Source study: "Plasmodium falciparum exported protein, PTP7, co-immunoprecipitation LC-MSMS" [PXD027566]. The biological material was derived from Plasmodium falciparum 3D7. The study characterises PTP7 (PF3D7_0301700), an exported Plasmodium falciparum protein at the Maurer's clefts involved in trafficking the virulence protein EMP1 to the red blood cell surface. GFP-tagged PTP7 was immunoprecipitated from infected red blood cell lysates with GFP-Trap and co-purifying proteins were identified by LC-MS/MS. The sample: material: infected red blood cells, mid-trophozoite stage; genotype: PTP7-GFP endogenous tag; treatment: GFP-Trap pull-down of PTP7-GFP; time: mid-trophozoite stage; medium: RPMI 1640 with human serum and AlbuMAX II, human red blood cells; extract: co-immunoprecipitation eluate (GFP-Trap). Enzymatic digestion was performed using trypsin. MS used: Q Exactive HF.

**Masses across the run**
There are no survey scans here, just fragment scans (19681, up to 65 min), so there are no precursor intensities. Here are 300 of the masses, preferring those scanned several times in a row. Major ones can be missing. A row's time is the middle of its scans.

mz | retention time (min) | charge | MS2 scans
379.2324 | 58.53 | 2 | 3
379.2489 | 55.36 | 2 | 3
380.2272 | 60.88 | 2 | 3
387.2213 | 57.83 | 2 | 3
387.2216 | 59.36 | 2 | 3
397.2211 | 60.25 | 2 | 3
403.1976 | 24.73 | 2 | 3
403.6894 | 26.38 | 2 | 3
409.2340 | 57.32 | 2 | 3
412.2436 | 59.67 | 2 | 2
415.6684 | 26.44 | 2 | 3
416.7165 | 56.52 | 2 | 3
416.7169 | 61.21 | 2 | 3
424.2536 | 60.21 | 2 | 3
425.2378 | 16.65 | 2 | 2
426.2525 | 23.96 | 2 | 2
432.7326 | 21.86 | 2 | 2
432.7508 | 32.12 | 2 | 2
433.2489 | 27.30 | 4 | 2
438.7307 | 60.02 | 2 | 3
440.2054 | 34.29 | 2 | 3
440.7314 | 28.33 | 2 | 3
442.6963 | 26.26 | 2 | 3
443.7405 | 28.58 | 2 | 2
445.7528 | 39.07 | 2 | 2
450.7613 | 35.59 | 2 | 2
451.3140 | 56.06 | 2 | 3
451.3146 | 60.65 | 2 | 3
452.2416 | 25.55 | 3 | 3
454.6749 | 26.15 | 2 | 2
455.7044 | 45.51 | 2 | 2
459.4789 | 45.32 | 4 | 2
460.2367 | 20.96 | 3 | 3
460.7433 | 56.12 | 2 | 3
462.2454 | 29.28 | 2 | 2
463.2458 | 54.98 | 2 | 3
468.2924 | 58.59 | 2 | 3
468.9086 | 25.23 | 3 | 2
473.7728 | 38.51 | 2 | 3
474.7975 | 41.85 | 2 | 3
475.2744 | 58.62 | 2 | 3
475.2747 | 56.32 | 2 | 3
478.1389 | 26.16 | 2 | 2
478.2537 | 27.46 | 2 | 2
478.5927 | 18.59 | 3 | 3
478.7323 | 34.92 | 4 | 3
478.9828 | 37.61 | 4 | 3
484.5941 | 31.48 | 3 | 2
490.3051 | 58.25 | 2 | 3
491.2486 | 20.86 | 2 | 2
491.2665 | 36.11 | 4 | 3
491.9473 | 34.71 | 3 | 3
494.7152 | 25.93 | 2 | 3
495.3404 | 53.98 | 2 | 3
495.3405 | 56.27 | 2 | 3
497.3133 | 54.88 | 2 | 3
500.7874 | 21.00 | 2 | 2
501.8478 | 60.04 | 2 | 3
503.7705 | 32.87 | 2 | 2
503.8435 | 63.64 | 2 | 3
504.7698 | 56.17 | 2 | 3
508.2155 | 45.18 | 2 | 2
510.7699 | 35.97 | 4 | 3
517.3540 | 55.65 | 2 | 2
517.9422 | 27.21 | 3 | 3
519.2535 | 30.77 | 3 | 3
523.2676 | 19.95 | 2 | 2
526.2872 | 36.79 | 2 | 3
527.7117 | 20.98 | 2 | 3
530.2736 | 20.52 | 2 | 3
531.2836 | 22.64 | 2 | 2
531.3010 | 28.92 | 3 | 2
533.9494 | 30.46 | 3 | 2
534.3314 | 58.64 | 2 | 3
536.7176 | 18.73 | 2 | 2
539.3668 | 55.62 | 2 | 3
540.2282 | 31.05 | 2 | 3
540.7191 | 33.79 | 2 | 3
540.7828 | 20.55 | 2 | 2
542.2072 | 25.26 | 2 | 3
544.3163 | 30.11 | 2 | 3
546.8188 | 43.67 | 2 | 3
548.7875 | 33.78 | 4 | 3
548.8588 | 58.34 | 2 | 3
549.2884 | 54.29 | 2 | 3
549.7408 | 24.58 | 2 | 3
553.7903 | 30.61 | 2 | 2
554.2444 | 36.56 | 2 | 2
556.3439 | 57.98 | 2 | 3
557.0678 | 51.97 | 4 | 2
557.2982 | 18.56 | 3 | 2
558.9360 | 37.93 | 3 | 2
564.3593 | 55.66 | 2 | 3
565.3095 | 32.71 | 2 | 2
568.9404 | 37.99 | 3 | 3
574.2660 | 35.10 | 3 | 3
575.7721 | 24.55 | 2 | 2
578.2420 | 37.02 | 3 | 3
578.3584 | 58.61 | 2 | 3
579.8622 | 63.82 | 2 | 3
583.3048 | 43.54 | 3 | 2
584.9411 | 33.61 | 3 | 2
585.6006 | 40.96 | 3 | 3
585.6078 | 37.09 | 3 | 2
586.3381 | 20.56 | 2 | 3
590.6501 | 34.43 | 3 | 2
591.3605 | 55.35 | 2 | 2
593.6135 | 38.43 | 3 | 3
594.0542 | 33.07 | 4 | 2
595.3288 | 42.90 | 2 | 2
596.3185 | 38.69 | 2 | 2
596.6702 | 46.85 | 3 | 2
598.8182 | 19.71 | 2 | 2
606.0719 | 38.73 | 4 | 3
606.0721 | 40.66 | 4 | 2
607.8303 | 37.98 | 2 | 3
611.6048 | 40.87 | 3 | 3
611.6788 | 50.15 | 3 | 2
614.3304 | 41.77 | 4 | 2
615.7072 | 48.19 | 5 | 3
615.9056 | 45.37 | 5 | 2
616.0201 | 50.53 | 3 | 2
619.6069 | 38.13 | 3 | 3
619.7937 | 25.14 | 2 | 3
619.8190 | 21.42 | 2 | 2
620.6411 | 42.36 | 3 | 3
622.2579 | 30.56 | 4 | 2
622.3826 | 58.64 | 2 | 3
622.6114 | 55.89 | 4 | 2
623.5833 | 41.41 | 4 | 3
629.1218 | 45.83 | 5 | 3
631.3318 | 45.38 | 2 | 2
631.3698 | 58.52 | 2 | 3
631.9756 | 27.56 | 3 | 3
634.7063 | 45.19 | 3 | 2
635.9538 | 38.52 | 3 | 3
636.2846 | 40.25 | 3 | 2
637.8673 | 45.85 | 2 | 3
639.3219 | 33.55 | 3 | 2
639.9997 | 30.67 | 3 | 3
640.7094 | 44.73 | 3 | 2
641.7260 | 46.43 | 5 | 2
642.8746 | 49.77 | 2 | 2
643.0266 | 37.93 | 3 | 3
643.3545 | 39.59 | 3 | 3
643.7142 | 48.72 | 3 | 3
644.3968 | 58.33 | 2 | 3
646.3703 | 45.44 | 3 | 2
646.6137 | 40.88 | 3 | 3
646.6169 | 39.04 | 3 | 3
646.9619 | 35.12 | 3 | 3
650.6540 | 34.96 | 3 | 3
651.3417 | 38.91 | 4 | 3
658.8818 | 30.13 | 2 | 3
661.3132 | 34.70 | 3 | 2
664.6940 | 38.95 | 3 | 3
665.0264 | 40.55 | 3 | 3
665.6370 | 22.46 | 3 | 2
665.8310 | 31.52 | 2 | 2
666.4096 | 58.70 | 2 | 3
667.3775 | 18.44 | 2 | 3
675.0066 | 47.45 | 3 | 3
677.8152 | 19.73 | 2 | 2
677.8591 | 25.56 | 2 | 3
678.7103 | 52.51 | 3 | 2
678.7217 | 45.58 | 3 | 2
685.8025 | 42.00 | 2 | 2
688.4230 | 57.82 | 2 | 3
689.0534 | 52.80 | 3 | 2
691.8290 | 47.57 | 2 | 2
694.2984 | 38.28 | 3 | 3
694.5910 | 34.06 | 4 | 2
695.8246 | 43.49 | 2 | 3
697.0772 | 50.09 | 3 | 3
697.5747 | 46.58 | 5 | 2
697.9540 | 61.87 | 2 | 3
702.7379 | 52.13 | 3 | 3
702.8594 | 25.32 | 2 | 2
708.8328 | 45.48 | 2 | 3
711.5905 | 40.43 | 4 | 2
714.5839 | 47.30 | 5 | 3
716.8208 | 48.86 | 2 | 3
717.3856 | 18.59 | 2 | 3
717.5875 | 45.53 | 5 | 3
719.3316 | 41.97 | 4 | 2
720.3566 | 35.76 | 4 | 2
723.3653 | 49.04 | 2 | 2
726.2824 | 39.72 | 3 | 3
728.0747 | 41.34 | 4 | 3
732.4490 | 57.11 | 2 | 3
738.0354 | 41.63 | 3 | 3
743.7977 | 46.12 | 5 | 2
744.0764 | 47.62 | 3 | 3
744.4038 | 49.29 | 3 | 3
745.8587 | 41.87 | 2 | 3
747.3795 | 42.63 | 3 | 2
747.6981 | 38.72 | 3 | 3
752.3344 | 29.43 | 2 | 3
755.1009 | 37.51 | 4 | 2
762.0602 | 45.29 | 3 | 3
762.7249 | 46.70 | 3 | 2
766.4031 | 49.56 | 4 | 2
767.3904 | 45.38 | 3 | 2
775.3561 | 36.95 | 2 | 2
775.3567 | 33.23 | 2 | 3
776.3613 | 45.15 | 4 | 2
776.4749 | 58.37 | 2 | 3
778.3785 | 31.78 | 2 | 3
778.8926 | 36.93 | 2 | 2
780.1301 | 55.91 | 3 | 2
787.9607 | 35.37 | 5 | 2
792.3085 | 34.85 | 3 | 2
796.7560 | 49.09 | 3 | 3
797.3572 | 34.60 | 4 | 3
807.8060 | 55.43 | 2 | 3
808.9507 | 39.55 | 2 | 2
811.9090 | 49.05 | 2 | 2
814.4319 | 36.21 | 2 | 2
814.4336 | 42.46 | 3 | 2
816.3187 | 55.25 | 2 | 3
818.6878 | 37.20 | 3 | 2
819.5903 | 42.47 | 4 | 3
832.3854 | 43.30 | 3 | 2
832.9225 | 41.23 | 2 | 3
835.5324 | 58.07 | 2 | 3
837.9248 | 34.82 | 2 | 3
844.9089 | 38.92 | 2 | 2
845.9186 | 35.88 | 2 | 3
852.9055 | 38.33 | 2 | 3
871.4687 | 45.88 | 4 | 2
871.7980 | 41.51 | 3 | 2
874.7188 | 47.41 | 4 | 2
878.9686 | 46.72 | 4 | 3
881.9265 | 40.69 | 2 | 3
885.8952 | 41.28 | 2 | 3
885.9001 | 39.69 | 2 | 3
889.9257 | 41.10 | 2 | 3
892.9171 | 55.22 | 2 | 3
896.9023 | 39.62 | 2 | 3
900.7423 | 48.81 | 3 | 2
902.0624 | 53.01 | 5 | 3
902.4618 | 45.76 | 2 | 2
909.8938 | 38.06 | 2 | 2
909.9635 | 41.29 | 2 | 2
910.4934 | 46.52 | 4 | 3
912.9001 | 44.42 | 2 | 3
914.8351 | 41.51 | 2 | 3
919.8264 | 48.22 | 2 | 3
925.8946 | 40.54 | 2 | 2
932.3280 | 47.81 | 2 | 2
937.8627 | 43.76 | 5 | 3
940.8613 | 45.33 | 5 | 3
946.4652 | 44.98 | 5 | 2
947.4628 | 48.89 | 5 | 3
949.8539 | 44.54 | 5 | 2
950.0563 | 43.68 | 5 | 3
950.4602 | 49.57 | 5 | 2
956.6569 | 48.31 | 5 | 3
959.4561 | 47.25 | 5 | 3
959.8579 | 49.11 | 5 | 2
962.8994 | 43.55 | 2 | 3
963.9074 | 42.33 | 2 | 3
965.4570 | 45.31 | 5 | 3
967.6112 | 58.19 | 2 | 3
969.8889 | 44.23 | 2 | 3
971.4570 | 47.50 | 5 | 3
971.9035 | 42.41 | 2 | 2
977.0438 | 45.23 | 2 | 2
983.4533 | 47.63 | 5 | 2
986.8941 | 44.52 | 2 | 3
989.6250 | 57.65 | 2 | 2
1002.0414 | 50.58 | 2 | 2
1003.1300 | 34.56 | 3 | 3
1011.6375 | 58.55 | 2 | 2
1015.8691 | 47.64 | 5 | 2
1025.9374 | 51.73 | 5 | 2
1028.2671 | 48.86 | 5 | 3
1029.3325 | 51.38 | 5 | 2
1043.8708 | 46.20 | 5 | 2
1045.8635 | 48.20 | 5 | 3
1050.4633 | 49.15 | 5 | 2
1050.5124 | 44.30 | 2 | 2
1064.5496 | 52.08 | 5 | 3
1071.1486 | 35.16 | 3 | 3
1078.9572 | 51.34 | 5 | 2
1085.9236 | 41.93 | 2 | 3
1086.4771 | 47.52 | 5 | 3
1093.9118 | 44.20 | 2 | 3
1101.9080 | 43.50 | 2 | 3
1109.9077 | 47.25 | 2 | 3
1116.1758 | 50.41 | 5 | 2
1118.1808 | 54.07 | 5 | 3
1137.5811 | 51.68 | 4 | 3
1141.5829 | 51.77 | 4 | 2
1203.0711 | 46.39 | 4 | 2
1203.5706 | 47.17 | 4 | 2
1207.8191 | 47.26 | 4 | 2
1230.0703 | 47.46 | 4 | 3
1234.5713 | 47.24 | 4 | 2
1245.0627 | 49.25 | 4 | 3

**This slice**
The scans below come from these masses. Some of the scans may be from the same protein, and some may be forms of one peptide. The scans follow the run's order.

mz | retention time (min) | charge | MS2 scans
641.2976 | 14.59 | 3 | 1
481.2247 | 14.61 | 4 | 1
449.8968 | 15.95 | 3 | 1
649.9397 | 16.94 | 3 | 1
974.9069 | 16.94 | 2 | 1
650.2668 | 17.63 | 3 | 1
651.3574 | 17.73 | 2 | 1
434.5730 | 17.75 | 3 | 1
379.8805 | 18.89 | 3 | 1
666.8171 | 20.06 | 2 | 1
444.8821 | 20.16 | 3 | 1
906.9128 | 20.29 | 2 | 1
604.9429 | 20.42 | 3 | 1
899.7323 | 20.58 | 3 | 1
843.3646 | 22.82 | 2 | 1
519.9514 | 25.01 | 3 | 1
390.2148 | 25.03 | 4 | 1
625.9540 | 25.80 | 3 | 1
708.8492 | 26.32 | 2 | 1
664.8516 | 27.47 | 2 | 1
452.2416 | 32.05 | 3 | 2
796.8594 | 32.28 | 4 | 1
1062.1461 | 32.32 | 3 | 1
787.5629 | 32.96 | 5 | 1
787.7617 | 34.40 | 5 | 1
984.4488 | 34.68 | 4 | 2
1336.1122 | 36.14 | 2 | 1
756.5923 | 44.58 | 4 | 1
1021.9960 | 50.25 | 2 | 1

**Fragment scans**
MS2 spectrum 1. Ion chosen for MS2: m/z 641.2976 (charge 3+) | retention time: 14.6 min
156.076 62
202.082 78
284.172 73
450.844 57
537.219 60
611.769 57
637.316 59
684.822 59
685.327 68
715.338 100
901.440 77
Identified fragments: y2 +HK at 284.172; y6 at 715.338; y8 +SV at 901.440; b2 +NS at 202.082
Assignment: NSSQHSVGSHSVSSQEHK, 90%
From: Uncharacterized protein (PF3D7_0702500, Q8IC42)

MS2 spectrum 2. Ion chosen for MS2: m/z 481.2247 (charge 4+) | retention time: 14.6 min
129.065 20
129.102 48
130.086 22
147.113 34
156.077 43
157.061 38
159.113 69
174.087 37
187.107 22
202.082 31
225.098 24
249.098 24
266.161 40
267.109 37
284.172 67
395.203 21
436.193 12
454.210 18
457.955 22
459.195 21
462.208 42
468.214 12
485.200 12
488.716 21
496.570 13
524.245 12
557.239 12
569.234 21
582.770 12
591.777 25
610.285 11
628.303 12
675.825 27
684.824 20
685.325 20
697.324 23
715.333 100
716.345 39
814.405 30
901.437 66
Same neutral mass as scan 1, in a different charge state and at about the same time. The peaks in common include that scan's b2, y2, y6 and y8.
Identified fragments: y1 +K at 147.113; y2 +H at 284.172; y5 +SQE at 628.303; y6 +S at 715.333; y7 +V at 814.405; y8 +S at 901.437; y11 2+ +GSH at 591.777; y13 2+ +SV at 684.824; b2 +NS at 202.082; y1-H2O at 129.102; y1-NH3 at 130.086; y2-H2O at 266.161; y3-H2O at 395.203; y4-NH3 at 524.245; y6-H2O at 697.324; y11-H2O 2+ at 582.770; y13-H2O 2+ at 675.825; a2 at 174.087; int(SV-CO) at 159.113; int(SV) at 187.107; int(HS) at 225.098; int(EH-H2O) at 249.098; int(EH) at 267.109; y13 2+ M+1 at 685.325
Assignment: NSSQHSVGSHSVSSQEHK, 99%
From: Uncharacterized protein (PF3D7_0702500, Q8IC42)

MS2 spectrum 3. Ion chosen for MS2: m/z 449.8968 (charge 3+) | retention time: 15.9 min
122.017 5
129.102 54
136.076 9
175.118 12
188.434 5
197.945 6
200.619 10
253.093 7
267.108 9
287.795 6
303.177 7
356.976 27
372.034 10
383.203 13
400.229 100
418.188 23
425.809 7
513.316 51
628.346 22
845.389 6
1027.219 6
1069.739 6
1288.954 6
Identified fragments: y1 +R at 175.118; y3 +AG at 303.177; y4 +P at 400.229; y4 2+ at 200.619; y5 +L at 513.316; y6 +D at 628.346; y7 2+ +H at 383.203; b7 2+ at 418.188; int(HD) at 253.093; int(EH) at 267.108
Assignment: KEHSTHDLPAGR, 99%
From: Uncharacterized protein (PF3D7_0702500, Q8IC42)

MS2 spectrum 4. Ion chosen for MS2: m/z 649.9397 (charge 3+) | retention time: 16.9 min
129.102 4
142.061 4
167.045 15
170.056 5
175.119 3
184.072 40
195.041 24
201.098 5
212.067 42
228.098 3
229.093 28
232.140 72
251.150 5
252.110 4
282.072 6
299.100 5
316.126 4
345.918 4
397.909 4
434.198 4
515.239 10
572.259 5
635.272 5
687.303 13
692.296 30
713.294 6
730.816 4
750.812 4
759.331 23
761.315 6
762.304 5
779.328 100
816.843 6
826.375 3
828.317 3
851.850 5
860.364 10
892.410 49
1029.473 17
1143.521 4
Identified fragments: y1 +R at 175.119; y2 +G at 232.140; y4 +SD at 434.198; y6 +SN at 635.272; y7 +G at 692.296; y8 +S at 779.328; y9 +L at 892.410; y10 +H at 1029.473; y10 2+ at 515.239; y11 +N at 1143.521; y11 2+ at 572.259; y13 2+ +TE at 687.303; y14 2+ +S at 730.816; y15 2+ +G at 759.331; y16 2+ +D at 816.843; y17 2+ +S at 860.364; b2 +NN at 229.093; b3 +S at 316.126; y8-H2O at 761.315; y8-NH3 at 762.304; y15-NH3 2+ at 750.812; y17-NH3 2+ at 851.850; b2-NH3 at 212.067; b3-NH3 at 299.100; a2 at 201.098; int(HL) at 251.150; int(NH) at 252.110
Assignment: NNSDGSTENHLSGSNSDGR, 99%
From: Uncharacterized protein (PF3D7_0702500, Q8IC42)

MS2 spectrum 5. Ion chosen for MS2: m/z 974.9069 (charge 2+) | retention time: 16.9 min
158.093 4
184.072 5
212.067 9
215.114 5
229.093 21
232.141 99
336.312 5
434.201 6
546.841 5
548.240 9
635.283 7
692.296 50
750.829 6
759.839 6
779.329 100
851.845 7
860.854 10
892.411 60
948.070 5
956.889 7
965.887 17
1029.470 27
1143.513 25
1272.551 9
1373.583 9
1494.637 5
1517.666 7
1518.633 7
Identified fragments: y2 +GR at 232.141; y4 +SD at 434.201; y5 +N at 548.240; y7 +GS at 692.296; y8 +S at 779.329; y9 +L at 892.411; y10 +H at 1029.470; y11 +N at 1143.513; y12 +E at 1272.551; y15 +GST at 1517.666; b2 +NN at 229.093; y1-NH3 at 158.093; y2-NH3 at 215.114; y17-NH3 2+ at 851.845; b2-NH3 at 212.067; prec-NH3 2+ at 965.887
Assignment: NNSDGSTENHLSGSNSDGR picked at isotope +1, 99%
From: Uncharacterized protein (PF3D7_0702500, Q8IC42)

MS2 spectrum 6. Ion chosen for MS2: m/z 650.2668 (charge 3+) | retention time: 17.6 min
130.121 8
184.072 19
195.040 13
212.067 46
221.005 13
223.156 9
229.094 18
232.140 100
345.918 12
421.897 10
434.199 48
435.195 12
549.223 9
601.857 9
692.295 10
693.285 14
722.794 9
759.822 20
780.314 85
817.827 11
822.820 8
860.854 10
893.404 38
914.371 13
Against scan 4, this peptide measures about 0.98 Da heavier. Shared peaks include scan 4's b2, y2 and y4. Moved by the same mass, divided by the ion's charge: that scan's y7 to 693.285, y8 to 780.314, y9 to 893.404, y15 2+ to 759.822, y17 2+ to 860.854.
Identified fragments: y2 +GR at 232.140; y4 +SD at 434.199; y5 +N[Deamidated] at 549.223; y7 +GS at 693.285; y8 +S at 780.314; y9 +L at 893.404; y15 2+ at 759.822; y17 2+ +SD at 860.854; b2 +NN at 229.094; y14-NH3 2+ at 722.794; b2-NH3 at 212.067
Assignment: NNSDGSTENHLSGSN[Deamidated]SDGR, 90%
From: Uncharacterized protein (PF3D7_0702500, Q8IC42)

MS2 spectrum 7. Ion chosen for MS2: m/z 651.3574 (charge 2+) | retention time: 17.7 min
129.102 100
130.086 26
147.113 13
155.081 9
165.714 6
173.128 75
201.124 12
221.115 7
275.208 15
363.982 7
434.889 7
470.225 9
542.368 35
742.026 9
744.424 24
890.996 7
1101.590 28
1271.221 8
Identified fragments: y1 +K at 147.113; y2 +K at 275.208; y5 +GPL at 542.368; y7 +SD at 744.424; y10 +DNK at 1101.590; b2 +SL at 201.124; y1-H2O at 129.102; y1-NH3 at 130.086; a2 at 173.128; int(GP) at 155.081
Assignment: SLDNKSDGPLKK, 90%
From: Nucleoplasmin-like domain-containing protein (PF3D7_0813300, C0H4U4)

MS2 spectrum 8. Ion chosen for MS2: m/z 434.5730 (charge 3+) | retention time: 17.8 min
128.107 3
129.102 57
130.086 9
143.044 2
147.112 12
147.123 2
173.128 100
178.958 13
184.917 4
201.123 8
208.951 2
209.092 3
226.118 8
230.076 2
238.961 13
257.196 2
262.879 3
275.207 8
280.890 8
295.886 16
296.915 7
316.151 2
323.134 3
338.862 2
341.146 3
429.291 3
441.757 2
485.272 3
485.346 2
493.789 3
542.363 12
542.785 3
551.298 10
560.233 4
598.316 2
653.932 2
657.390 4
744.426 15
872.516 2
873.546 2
The same neutral mass as scan 7, in a different charge state and at about the same time. The peaks in common include scan 7's b2, y1, y2, y5 and y7.
Identified fragments: y1 +K at 147.112; y2 +K at 275.207; y4 +PL at 485.346; y5 +G at 542.363; y6 +D at 657.390; y7 +S at 744.426; y8 +K at 872.516; y9 2+ +N at 493.789; y10 2+ +D at 551.298; b2 +SL at 201.123; b3 +D at 316.151; y1-H2O at 129.102; y1-NH3 at 130.086; y2-H2O at 257.196; y9-NH3 2+ at 485.272; y10-NH3 2+ at 542.785; a2 at 173.128; int(DN) at 230.076
Assignment: SLDNKSDGPLKK, 99%
From: Nucleoplasmin-like domain-containing protein (PF3D7_0813300, C0H4U4)

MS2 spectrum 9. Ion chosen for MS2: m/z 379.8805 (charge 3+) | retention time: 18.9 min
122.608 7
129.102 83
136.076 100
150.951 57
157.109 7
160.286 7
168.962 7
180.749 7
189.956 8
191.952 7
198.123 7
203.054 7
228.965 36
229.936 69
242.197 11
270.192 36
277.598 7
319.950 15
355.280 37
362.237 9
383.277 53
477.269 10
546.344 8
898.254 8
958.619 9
Identified fragments: y3 +SKK at 362.237; y4 +D at 477.269; b2 +RL at 270.192; b3 +I at 383.277; b4 +Y at 546.344; y1-H2O at 129.102; a2 at 242.197; a3 at 355.280; imm Y at 136.076
Assignment: RLIYDDSKK, 90%
From: Exported lipase 2 (PF3D7_1001600, Q8IK20)

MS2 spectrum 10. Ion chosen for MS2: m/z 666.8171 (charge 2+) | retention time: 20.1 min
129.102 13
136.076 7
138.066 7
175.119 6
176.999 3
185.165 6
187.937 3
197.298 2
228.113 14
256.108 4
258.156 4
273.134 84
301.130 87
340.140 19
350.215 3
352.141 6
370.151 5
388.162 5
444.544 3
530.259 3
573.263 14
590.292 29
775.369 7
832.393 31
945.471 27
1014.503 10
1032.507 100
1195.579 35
Identified fragments: y1 +R at 175.119; y6 at 590.292; y8 +GQ at 775.369; y9 +G at 832.393; y10 +L at 945.471; y11 +S at 1032.507; y12 +Y at 1195.579; b2 +HY at 301.130; b3 +S at 388.162; y6-NH3 at 573.263; y11-H2O at 1014.503; b3-H2O at 370.151; a2 at 273.134; imm Y at 136.076
Assignment: HYSLGGQPSSSGR, 99%
From: Uncharacterized protein (PF3D7_0702500, Q8IC42)

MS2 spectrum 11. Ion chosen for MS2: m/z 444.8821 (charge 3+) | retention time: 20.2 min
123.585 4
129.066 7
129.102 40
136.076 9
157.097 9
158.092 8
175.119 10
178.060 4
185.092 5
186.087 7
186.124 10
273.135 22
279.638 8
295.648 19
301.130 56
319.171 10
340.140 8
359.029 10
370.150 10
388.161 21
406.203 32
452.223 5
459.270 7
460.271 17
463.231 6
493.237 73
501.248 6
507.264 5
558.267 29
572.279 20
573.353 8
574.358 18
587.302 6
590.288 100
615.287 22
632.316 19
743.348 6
Same neutral mass as scan 10, at another charge and at about the same time. Shared peaks include that scan's b2, b3, y1 and y6.
Identified fragments: y1 +R at 175.119; y3 +SG at 319.171; y4 +S at 406.203; y5 +S at 493.237; y6 +P at 590.288; y6 2+ at 295.648; b2 +HY at 301.130; b3 +S at 388.161; b4 +L at 501.248; b5 +G at 558.267; b5 2+ at 279.638; b6 +G at 615.287; b7 +Q at 743.348; y1-NH3 at 158.092; y6-H2O at 572.279; b3-H2O at 370.150; a2 at 273.135; int(PS-CO) at 157.097; int(PS) at 185.092; int(GQ) at 186.087; imm Y at 136.076
Assignment: HYSLGGQPSSSGR, 99%
From: Uncharacterized protein (PF3D7_0702500, Q8IC42)

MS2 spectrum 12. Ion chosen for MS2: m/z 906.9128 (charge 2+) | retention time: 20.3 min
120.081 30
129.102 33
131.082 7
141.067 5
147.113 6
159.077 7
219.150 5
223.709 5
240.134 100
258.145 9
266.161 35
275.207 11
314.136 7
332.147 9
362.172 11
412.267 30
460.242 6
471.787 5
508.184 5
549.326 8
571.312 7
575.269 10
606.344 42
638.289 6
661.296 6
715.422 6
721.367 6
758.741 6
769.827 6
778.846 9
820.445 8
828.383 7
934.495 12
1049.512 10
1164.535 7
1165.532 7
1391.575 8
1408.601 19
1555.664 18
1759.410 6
Identified fragments: y1 +K at 147.113; y2 +K at 275.207; y3 +H at 412.267; y4 +H at 549.326; y5 +G at 606.344; y6 +D at 721.367; y7 +V at 820.445; y8 +N at 934.495; y9 +D at 1049.512; y10 +D at 1164.535; y12 +DE at 1408.601; y13 +F at 1555.664; b2 +GT at 159.077; b3 +V at 258.145; y1-H2O at 129.102; y11-H2O 2+ at 638.289; y12-NH3 at 1391.575; y13-NH3 2+ at 769.827; b2-H2O at 141.067; b3-H2O at 240.134; a2 at 131.082; int(HK) at 266.161; int(GHH) at 332.147; int(VFD) at 362.172; int(GHHK) at 460.242; imm F at 120.081; y10 M+1 at 1165.532
Assignment: GTVFDEDDNVDGHHKK, 99%
From: Uncharacterized protein (PF3D7_0702500, Q8IC42)

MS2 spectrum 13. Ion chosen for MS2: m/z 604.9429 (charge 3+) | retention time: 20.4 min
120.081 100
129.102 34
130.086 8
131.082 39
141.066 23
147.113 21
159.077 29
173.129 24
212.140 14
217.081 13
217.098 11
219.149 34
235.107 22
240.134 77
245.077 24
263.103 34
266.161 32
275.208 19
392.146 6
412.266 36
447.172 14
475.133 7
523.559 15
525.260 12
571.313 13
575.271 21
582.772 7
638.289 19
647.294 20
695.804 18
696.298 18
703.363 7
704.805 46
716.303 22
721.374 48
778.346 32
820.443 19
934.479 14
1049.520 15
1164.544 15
The same neutral mass as scan 12, at another charge and at about the same time. The peaks in common include that scan's y1, y2, y3, y6, y7, y8, y9 and y10.
Identified fragments: y1 +K at 147.113; y2 +K at 275.208; y3 +H at 412.266; y6 +DGH at 721.374; y7 +V at 820.443; y8 +N at 934.479; y9 +D at 1049.520; y9 2+ at 525.260; y10 +D at 1164.544; y10 2+ at 582.772; y11 2+ +E at 647.294; y12 2+ +D at 704.805; y13 2+ +F at 778.346; b2 +GT at 159.077; y1-H2O at 129.102; y1-NH3 at 130.086; y6-H2O at 703.363; y11-H2O 2+ at 638.289; y12-H2O 2+ at 695.804; y12-NH3 2+ at 696.298; b2-H2O at 141.066; b3-H2O at 240.134; a2 at 131.082; int(DE-CO) at 217.081; int(FD-CO) at 235.107; int(DE) at 245.077; int(FD) at 263.103; int(HK) at 266.161; int(FDE) at 392.146; int(DGHH) at 447.172; int(DEDD) at 475.133; imm F at 120.081
Assignment: GTVFDEDDNVDGHHKK, 99%
From: Uncharacterized protein (PF3D7_0702500, Q8IC42)

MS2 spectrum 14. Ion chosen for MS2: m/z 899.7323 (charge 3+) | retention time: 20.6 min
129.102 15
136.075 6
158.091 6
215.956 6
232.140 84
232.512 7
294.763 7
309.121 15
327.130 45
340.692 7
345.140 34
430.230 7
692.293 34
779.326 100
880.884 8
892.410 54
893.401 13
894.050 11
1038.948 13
Identified fragments: y2 +GR at 232.140; y7 at 692.293; y8 +S at 779.326; y9 +L at 892.410; b3 +ESQ at 345.140; y1-NH3 at 158.091; b3-H2O at 327.130; imm Y at 136.075
Assignment: ESQLYKNNSDGSTENHLSGSNSDGR picked at isotope +1, 50%
From: Uncharacterized protein (PF3D7_0702500, Q8IC42), if the peptide is right

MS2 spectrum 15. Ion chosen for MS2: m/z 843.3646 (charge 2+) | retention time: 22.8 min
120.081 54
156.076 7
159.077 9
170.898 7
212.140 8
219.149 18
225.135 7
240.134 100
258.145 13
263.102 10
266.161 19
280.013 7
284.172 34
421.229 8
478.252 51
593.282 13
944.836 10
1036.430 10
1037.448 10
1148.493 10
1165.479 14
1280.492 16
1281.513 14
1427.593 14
Identified fragments: y2 +HK at 284.172; y3 +H at 421.229; y4 +G at 478.252; y5 +D at 593.282; y9 at 1036.430; y10 +E at 1165.479; y11 +D at 1280.492; y12 +F at 1427.593; b2 +GT at 159.077; b3 +V at 258.145; y2-H2O at 266.161; b3-H2O at 240.134; int(FD) at 263.102; imm F at 120.081
Assignment: GTVFDEDDNVDGHHK picked at isotope +1, 99%
From: Uncharacterized protein (PF3D7_0702500, Q8IC42)

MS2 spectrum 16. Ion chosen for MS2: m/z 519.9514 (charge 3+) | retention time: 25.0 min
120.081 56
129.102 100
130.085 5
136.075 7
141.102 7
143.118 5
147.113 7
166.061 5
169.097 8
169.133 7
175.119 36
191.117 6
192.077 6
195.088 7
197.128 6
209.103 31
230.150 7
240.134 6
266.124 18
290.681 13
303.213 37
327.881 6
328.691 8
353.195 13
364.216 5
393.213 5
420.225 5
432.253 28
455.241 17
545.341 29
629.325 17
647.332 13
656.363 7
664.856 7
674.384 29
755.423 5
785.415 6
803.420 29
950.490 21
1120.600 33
Identified fragments: y1 +R at 175.119; y2 +K at 303.213; y3 +E at 432.253; y4 +I at 545.341; y5 +E at 674.384; y6 +E at 803.420; y7 +F at 950.490; y9 +GL at 1120.600; y10 2+ +H at 629.325; y11 2+ +A at 664.856; b2 +TK at 230.150; b7 at 755.423; y5-H2O at 656.363; y5-H2O 2+ at 328.691; y6-H2O at 785.415; y6-H2O 2+ at 393.213; int(HG) at 195.088; int(AH) at 209.103; int(AHG) at 266.124; int(HGLF) at 455.241; imm F at 120.081
Assignment: TKAHGLFEEIEKR, 98%
From: Uncharacterized protein (PF3D7_0702500, Q8IC42)

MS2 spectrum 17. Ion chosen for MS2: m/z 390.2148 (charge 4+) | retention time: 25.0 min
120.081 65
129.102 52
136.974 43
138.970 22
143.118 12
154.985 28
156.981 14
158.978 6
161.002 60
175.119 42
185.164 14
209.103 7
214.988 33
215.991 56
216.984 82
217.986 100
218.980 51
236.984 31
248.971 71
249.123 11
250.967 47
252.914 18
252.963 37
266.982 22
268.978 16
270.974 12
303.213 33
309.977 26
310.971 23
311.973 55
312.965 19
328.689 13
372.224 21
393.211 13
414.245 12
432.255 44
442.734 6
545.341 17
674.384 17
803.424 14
The same neutral mass as scan 16, at another charge and at about the same time. Recurring here: that scan's y1, y2, y3, y4, y5 and y6.
Identified fragments: y1 +R at 175.119; y2 +K at 303.213; y3 +E at 432.255; y4 +I at 545.341; y5 +E at 674.384; y6 +E at 803.424; b8 2+ at 442.734; y3-H2O at 414.245; y5-H2O 2+ at 328.689; y6-H2O 2+ at 393.211; imm F at 120.081
Assignment: TKAHGLFEEIEKR, 99%
From: Uncharacterized protein (PF3D7_0702500, Q8IC42)

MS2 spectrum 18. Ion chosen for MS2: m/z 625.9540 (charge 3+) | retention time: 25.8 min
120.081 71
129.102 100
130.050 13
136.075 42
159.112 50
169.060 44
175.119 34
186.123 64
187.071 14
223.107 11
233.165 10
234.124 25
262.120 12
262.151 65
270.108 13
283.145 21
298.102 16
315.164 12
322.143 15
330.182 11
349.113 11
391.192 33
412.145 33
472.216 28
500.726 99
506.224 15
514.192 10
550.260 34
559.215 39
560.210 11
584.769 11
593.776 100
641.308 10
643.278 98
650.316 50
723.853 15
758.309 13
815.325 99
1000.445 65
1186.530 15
Identified fragments: y1 +R at 175.119; y2 +S at 262.151; y3 +E at 391.192; y4 +D at 506.224; y5 +H at 643.278; y5 2+ at 322.143; y6 +D at 758.309; y7 +G at 815.325; y8 2+ +K at 472.216; y9 +G at 1000.445; y9 2+ at 500.726; y10 2+ +V at 550.260; y11 +S at 1186.530; y11 2+ at 593.776; y12 2+ +L at 650.316; y13 2+ +F at 723.853; b2 +EG at 187.071; y11-H2O 2+ at 584.769; y12-H2O 2+ at 641.308; b2-H2O at 169.060; b3-H2O at 298.102; b4-H2O at 412.145; b5-H2O at 559.215; int(GK) at 186.123; int(NF-CO) at 234.124; int(NF) at 262.120; imm F at 120.081
Assignment: EGENFLSVGKGDHDESR, 99%
From: CRA domain-containing protein, putative (PF3D7_0830400, Q8IBD0)

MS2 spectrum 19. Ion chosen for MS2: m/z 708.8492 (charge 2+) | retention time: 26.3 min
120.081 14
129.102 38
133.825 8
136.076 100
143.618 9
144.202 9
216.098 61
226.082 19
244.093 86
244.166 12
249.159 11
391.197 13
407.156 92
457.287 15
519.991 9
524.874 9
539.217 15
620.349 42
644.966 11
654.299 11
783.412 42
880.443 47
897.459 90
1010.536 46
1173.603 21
Identified fragments: y2 +PK at 244.166; y4 +GR at 457.287; y5 +Y at 620.349; y6 +Y at 783.412; y7 +N at 897.459; y8 +L at 1010.536; y9 +Y at 1173.603; b2 +NE at 244.093; b3 +Y at 407.156; y1-H2O at 129.102; b2-H2O at 226.082; a2 at 216.098; int(YLN) at 391.197; imm Y at 136.076
Assignment: NEYLNYYGRPK, 99%
From: Exported lipase 2 (PF3D7_1001600, Q8IK20)

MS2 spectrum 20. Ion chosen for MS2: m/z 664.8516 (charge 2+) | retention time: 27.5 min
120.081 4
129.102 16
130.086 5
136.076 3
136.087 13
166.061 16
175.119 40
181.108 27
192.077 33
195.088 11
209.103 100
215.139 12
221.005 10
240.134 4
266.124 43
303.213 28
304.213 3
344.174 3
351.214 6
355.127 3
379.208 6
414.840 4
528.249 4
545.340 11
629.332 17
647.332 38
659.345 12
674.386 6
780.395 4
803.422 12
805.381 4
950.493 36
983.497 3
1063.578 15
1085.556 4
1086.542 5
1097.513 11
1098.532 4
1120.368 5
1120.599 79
Compared with scan 17, this peptide measures about 229.14 Da lighter. Recurring here: scan 17's y1, y2, y4, y5 and y6.
Identified fragments: y1 +R at 175.119; y2 +K at 303.213; y4 +IE at 545.340; y5 +E at 674.386; y6 +E at 803.422; y7 +F at 950.493; y8 +L at 1063.578; y9 +G at 1120.599; y10 2+ +H at 629.332; b2 +AH at 209.103; b3 +G at 266.124; b4 +L at 379.208; a2 at 181.108; a4 at 351.214; int(HG) at 195.088; imm F at 120.081
Assignment: AHGLFEEIEKR, 99%
From: Uncharacterized protein (PF3D7_0702500, Q8IC42)

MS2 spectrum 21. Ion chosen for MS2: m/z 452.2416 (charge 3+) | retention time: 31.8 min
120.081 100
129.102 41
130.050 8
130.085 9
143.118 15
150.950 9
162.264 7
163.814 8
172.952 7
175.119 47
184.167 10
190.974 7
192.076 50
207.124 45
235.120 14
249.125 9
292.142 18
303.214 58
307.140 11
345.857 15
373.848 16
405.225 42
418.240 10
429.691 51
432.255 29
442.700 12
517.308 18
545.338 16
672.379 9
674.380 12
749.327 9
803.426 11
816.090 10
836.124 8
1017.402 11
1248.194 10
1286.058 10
Against scan 20, this peptide measures about 26.01 Da heavier. Shared peaks include that scan's y1, y2, y4, y5 and y6. Shifted by that mass: that scan's b2 to 235.120, b3 to 292.142, b4 to 405.225.
Identified fragments: y1 +R at 175.119; y2 +K at 303.214; y3 +E at 432.255; y4 +I at 545.338; y5 +E at 674.380; y6 +E at 803.426; b2 +[Delta:H(2)C(2)]-AH at 235.120; b3 +G at 292.142; b4 +L at 405.225; a2 at 207.124; imm F at 120.081
Assignment: [Delta:H(2)C(2)]-AHGLFEEIEKR, 85%
From: Uncharacterized protein (PF3D7_0702500, Q8IC42)

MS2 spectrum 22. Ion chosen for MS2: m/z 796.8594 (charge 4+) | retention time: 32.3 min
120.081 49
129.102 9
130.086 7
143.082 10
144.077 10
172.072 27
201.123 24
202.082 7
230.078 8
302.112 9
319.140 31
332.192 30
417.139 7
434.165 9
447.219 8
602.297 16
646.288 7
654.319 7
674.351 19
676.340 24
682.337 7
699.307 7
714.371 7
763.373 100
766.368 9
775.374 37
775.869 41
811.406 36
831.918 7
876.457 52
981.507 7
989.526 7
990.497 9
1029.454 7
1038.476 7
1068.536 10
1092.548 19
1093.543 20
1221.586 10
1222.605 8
Identified fragments: y3 +GQK at 332.192; y4 +D at 447.219; y6 +NL at 674.351; y7 +H at 811.406; y9 +AV at 981.507; y10 +S at 1068.536; y13 2+ +GTH at 682.337; y15 2+ +GE at 775.374; y16 2+ +L at 831.918; b2 +NG at 172.072; b3 +F at 319.140; b4 +D at 434.165; y1-H2O at 129.102; y1-NH3 at 130.086; y15-H2O 2+ at 766.368; b3-NH3 at 302.112; b4-NH3 at 417.139; a2 at 144.077; int(NS) at 202.082; int(ND) at 230.078; imm F at 120.081; y15 2+ M+1 at 775.869
Assignment: NGFDLNDDTTNSNNLGEGTHSAVHNLDGQK, 90%
From: Uncharacterized protein (PF3D7_0702500, Q8IC42)

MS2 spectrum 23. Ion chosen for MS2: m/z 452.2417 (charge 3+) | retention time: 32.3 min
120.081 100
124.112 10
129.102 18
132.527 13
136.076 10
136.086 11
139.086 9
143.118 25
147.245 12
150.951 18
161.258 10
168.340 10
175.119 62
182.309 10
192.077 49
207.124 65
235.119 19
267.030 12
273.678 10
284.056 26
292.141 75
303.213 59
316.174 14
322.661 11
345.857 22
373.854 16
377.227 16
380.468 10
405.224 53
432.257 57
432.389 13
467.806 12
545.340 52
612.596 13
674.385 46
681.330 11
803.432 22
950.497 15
Same precursor as scan 21. Shared peaks include that scan's b3, b4, y1, y2, y3, y4, y5 and y6.
Identified fragments: y1 +R at 175.119; y2 +K at 303.213; y3 +E at 432.257; y4 +I at 545.340; y5 +E at 674.385; y6 +E at 803.432; y7 +F at 950.497; b2 +[Delta:H(2)C(2)]-AH at 235.119; b3 +G at 292.141; b4 +L at 405.224; b6 +FE at 681.330; a2 at 207.124; a4 at 377.227; imm F at 120.081
Assignment: [Delta:H(2)C(2)]-AHGLFEEIEKR, 90%
From: Uncharacterized protein (PF3D7_0702500, Q8IC42)

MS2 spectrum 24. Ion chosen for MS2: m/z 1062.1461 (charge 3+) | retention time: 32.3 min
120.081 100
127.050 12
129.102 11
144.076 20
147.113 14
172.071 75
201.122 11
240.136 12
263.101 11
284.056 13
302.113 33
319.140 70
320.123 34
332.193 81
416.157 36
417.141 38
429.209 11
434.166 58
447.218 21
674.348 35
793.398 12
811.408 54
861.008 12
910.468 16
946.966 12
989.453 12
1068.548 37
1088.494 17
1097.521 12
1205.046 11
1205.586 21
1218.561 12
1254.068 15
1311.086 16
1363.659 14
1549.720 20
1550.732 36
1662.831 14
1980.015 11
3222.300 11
The same neutral mass as scan 22, in a different charge state and at about the same time. Recurring here: that scan's b2, b3, b4, y3, y4, y6, y7 and y10.
Identified fragments: y1 +K at 147.113; y3 +GQ at 332.193; y4 +D at 447.218; y6 +NL at 674.348; y7 +H at 811.408; y8 +V at 910.468; y10 +SA at 1068.548; y11 +H at 1205.586; y13 +GT at 1363.659; y15 +GE at 1549.720; y16 +L at 1662.831; y19 2+ +SNN at 989.453; y23 2+ at 1205.046; b2 +NG at 172.071; b3 +F at 319.140; b4 +D at 434.166; y1-H2O at 129.102; y4-H2O at 429.209; y7-H2O at 793.398; y21-NH3 2+ at 1088.494; y24-NH3 2+ at 1254.068; y25-NH3 2+ at 1311.086; b3-NH3 at 302.113; b4-H2O at 416.157; b4-NH3 at 417.141; a2 at 144.076; int(FD) at 263.101; int(GFD) at 320.123; imm F at 120.081; y15 M+1 at 1550.732
Assignment: NGFDLNDDTTNSNNLGEGTHSAVHNLDGQK, 99%
From: Uncharacterized protein (PF3D7_0702500, Q8IC42)

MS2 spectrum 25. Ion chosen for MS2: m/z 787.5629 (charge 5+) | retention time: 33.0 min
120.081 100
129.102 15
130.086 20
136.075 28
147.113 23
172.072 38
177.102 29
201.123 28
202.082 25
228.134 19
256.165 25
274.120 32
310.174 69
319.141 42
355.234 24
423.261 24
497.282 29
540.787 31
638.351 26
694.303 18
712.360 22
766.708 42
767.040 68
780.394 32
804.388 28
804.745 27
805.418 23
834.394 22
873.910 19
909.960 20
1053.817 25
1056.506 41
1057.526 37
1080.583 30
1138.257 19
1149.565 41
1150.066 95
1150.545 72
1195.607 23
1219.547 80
Identified fragments: y1 +K at 147.113; y2 +Y at 310.174; y3 +L at 423.261; y5 +SQ at 638.351; y9 at 1080.583; y9 2+ at 540.787; y10 +D at 1195.607; y13 2+ +HNL at 780.394; y21 2+ at 1149.565; y21 3+ at 766.708; b2 +NG at 172.072; b3 +F at 319.141; y1-H2O at 129.102; y1-NH3 at 130.086; int(NS) at 202.082; int(LN) at 228.134; imm F at 120.081; imm Y at 136.075; y21 3+ M+1 at 767.040; y21 2+ M+1 at 1150.066
Assignment: NGFDLNDDTTNSNNLGEGTHSAVHNLDGQKESQLYK picked at isotope +1, 30%; NGFDLN[Deamidated]DDTTNSNNLGEGTHSAVHNLDGQKESQLYK, 15%; NGFDLNDDTTNSN[Deamidated]NLGEGTHSAVHNLDGQKESQLYK, 15%; NGFDLNDDTTN[Deamidated]SNNLGEGTHSAVHNLDGQKESQLYK, 15%
From: Uncharacterized protein (PF3D7_0702500, Q8IC42), if the peptide is right

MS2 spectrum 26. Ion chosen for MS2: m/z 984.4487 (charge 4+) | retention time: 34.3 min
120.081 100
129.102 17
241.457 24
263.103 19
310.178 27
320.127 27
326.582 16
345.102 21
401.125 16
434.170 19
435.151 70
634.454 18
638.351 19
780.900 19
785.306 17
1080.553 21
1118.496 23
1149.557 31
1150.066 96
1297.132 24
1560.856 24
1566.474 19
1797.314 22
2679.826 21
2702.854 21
Identified fragments: y2 +YK at 310.178; y5 +SQL at 638.351; y9 at 1080.553; y21 2+ at 1149.557; b3 +N[Deamidated]GF at 320.127; b4 +D at 435.151; y1-H2O at 129.102; int(FD) at 263.103; int(NDD) at 345.102; imm F at 120.081; y21 2+ M+1 at 1150.066
Assignment: N[Deamidated]GFDLNDDTTNSNNLGEGTHSAVHNLDGQKESQLYK picked at isotope +1, 55%
From: Uncharacterized protein (PF3D7_0702500, Q8IC42), if the peptide is right

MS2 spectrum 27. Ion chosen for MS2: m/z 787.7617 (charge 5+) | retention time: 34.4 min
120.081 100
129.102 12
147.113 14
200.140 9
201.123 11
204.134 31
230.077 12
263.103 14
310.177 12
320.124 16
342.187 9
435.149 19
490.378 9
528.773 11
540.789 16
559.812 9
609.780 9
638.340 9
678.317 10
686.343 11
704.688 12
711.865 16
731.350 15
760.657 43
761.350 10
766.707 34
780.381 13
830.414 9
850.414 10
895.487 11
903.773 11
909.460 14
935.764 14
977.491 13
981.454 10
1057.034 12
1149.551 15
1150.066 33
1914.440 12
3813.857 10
Identified fragments: y1 +K at 147.113; y2 +Y at 310.177; y5 +SQL at 638.340; y7 +KE at 895.487; y9 2+ +GQ at 540.789; y12 2+ +NLD at 711.865; y13 2+ +H at 780.381; y17 2+ at 977.491; y19 3+ +GT at 704.688; y21 2+ +GE at 1149.551; y21 3+ at 766.707; b3 +N[Deamidated]GF at 320.124; b4 +D at 435.149; y1-H2O at 129.102; int(ND) at 230.077; int(FD) at 263.103; imm F at 120.081
Assignment: N[Deamidated]GFDLNDDTTNSNNLGEGTHSAVHNLDGQKESQLYK picked at isotope +1, 90%
From: Uncharacterized protein (PF3D7_0702500, Q8IC42)

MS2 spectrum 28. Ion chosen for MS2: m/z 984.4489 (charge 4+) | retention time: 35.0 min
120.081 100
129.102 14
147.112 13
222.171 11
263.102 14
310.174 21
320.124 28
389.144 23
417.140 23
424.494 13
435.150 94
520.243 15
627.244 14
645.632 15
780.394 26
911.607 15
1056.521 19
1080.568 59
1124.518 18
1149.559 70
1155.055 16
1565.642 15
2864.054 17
Identified fragments: y1 +K at 147.112; y2 +Y at 310.174; y9 at 1080.568; y13 2+ at 780.394; y19 2+ at 1056.521; y21 2+ +GE at 1149.559; b3 +N[Deamidated]GF at 320.124; b4 +D at 435.150; y1-H2O at 129.102; b4-H2O at 417.140; int(FD) at 263.102; imm F at 120.081
Assignment: N[Deamidated]GFDLNDDTTNSNNLGEGTHSAVHNLDGQKESQLYK picked at isotope +1, 60%
From: Uncharacterized protein (PF3D7_0702500, Q8IC42), if the peptide is right

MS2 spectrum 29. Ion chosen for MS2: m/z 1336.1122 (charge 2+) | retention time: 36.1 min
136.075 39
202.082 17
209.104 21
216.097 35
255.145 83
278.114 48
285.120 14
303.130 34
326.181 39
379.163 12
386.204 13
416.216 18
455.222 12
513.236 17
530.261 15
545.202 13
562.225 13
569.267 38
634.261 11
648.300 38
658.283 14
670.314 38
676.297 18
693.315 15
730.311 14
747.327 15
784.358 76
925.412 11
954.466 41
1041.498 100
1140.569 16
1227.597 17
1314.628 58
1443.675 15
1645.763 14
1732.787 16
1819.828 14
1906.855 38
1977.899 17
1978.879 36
Identified fragments: y2 +HV at 255.145; y3 +A at 326.181; y4 +E at 455.222; y5 +N at 569.267; y6 +T at 670.314; y7 +N at 784.358; y9 +GL at 954.466; y10 +S at 1041.498; y11 +V at 1140.569; y12 +S at 1227.597; y13 +S at 1314.628; y14 +E at 1443.675; y16 +TT at 1645.763; y17 +S at 1732.787; y18 +S at 1819.828; y19 +S at 1906.855; y20 +A at 1977.899; b2 +YN at 278.114; b3 +T at 379.163; b6 +SNL at 693.315; b5-H2O at 562.225; b6-NH3 at 676.297; b7-NH3 at 747.327; int(SN) at 202.082; int(AH) at 209.104; int(NT) at 216.097; int(NTS-H2O) at 285.120; int(NTS) at 303.130; int(SNLA) at 386.204; int(TSNL) at 416.216; imm Y at 136.075
Assignment: YNTSNLASSSTTESSVSGLNTNEAHV picked at isotope +1, 99%
From: Uncharacterized protein (PF3D7_0702500, Q8IC42)

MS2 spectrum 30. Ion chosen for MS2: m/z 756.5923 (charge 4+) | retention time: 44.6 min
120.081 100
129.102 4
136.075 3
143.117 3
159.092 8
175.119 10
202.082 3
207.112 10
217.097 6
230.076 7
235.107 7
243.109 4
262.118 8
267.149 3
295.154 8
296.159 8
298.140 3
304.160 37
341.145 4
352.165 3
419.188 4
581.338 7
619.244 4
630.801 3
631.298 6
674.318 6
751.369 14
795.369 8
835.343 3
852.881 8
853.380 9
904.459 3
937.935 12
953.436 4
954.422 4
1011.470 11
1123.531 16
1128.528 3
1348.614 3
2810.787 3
Identified fragments: y1 +R at 175.119; y2 +E at 304.160; y3 +D at 419.188; y6 +GFK at 751.369; y8 +SD at 953.436; y10 +GL at 1123.531; y11 2+ +H at 630.801; y12 2+ +S at 674.318; y14 2+ +NQ at 795.369; y15 2+ +D at 852.881; y17 2+ +GI at 937.935; y18 2+ +F at 1011.470; y20 2+ +SF at 1128.528; b2 +FN at 262.118; b5 +DNQ at 619.244; b7-H2O at 835.343; int(ND-CO) at 202.082; int(FS-CO) at 207.112; int(FS-H2O) at 217.097; int(ND) at 230.076; int(FS) at 235.107; int(NQ) at 243.109; int(FFG) at 352.165; imm F at 120.081; y11 2+ M+1 at 631.298; y15 2+ M+1 at 853.380
Assignment: FNDNQFSFFGIDNQSHGLSDGFKDER picked at isotope +2, 99%
From: Exported lipase 2 (PF3D7_1001600, Q8IK20)

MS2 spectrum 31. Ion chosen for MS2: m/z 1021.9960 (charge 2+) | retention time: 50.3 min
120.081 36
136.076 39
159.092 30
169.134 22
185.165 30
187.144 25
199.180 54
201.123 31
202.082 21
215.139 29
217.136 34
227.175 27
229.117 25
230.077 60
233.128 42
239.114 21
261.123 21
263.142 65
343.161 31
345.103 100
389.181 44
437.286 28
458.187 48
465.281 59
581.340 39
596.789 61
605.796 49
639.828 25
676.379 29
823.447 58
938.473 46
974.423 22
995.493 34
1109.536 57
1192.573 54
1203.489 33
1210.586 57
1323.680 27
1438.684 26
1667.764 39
Identified fragments: nothing assigned
Assignment: no confident match

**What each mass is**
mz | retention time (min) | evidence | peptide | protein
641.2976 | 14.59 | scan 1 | NSSQHSVGSHSVSSQEHK | Uncharacterized protein (Q8IC42)
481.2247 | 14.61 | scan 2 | NSSQHSVGSHSVSSQEHK | Uncharacterized protein (Q8IC42)
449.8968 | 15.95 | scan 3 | KEHSTHDLPAGR | Uncharacterized protein (Q8IC42)
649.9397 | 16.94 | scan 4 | NNSDGSTENHLSGSNSDGR | Uncharacterized protein (Q8IC42)
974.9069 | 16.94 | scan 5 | NNSDGSTENHLSGSNSDGR picked at isotope +1 | Uncharacterized protein (Q8IC42)
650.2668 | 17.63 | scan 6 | NNSDGSTENHLSGSN[Deamidated]SDGR | Uncharacterized protein (Q8IC42)
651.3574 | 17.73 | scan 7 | SLDNKSDGPLKK | Nucleoplasmin-like domain-containing protein (C0H4U4)
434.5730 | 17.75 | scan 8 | SLDNKSDGPLKK | Nucleoplasmin-like domain-containing protein (C0H4U4)
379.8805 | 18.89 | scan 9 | RLIYDDSKK | Exported lipase 2 (Q8IK20)
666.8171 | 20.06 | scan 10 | HYSLGGQPSSSGR | Uncharacterized protein (Q8IC42)
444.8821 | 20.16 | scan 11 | HYSLGGQPSSSGR | Uncharacterized protein (Q8IC42)
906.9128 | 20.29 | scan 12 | GTVFDEDDNVDGHHKK | Uncharacterized protein (Q8IC42)
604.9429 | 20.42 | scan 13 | GTVFDEDDNVDGHHKK | Uncharacterized protein (Q8IC42)
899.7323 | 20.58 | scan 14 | ESQLYKNNSDGSTENHLSGSNSDGR picked at isotope +1 (only a guess) | Uncharacterized protein (Q8IC42), if the peptide is right
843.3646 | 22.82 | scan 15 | GTVFDEDDNVDGHHK picked at isotope +1 | Uncharacterized protein (Q8IC42)
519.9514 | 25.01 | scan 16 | TKAHGLFEEIEKR | Uncharacterized protein (Q8IC42)
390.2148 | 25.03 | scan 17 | TKAHGLFEEIEKR | Uncharacterized protein (Q8IC42)
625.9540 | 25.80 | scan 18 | EGENFLSVGKGDHDESR | CRA domain-containing protein, putative (Q8IBD0)
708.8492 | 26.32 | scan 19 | NEYLNYYGRPK | Exported lipase 2 (Q8IK20)
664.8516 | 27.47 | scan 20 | AHGLFEEIEKR | Uncharacterized protein (Q8IC42)
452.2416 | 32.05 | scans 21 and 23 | [Delta:H(2)C(2)]-AHGLFEEIEKR | Uncharacterized protein (Q8IC42)
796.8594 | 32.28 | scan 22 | NGFDLNDDTTNSNNLGEGTHSAVHNLDGQK | Uncharacterized protein (Q8IC42)
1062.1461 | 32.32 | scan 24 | NGFDLNDDTTNSNNLGEGTHSAVHNLDGQK | Uncharacterized protein (Q8IC42)
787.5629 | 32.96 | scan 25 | NGFDLNDDTTNSNNLGEGTHSAVHNLDGQKESQLYK picked at isotope +1 (only a guess) | Uncharacterized protein (Q8IC42), if the peptide is right
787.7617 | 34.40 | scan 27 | N[Deamidated]GFDLNDDTTNSNNLGEGTHSAVHNLDGQKESQLYK picked at isotope +1 | Uncharacterized protein (Q8IC42)
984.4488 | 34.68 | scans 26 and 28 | N[Deamidated]GFDLNDDTTNSNNLGEGTHSAVHNLDGQKESQLYK picked at isotope +1 (uncertain) | Uncharacterized protein (Q8IC42), if the peptide is right
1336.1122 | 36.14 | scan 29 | YNTSNLASSSTTESSVSGLNTNEAHV picked at isotope +1 | Uncharacterized protein (Q8IC42)
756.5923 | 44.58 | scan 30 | FNDNQFSFFGIDNQSHGLSDGFKDER picked at isotope +2 | Exported lipase 2 (Q8IK20)
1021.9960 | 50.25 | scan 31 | not assigned | -

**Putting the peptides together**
- Scans 1, 2, 3, 4, 5, 6, 10, 11, 12, 13, 15, 16, 17, 20, 21, 22, 23, 24, 27 and 29: 11 peptides of Uncharacterized protein (PF3D7_0702500, Q8IC42). These scans cover residues 75-188, 209-221 and 228-253 of its 253 residues. Scans 14, 25, 26 and 28 may belong here too.
- Scans 9, 19 and 30: 3 peptides of Exported lipase 2 (PF3D7_1001600, Q8IK20). These scans cover residues 170-178, 257-267 and 399-424 of its 763 residues.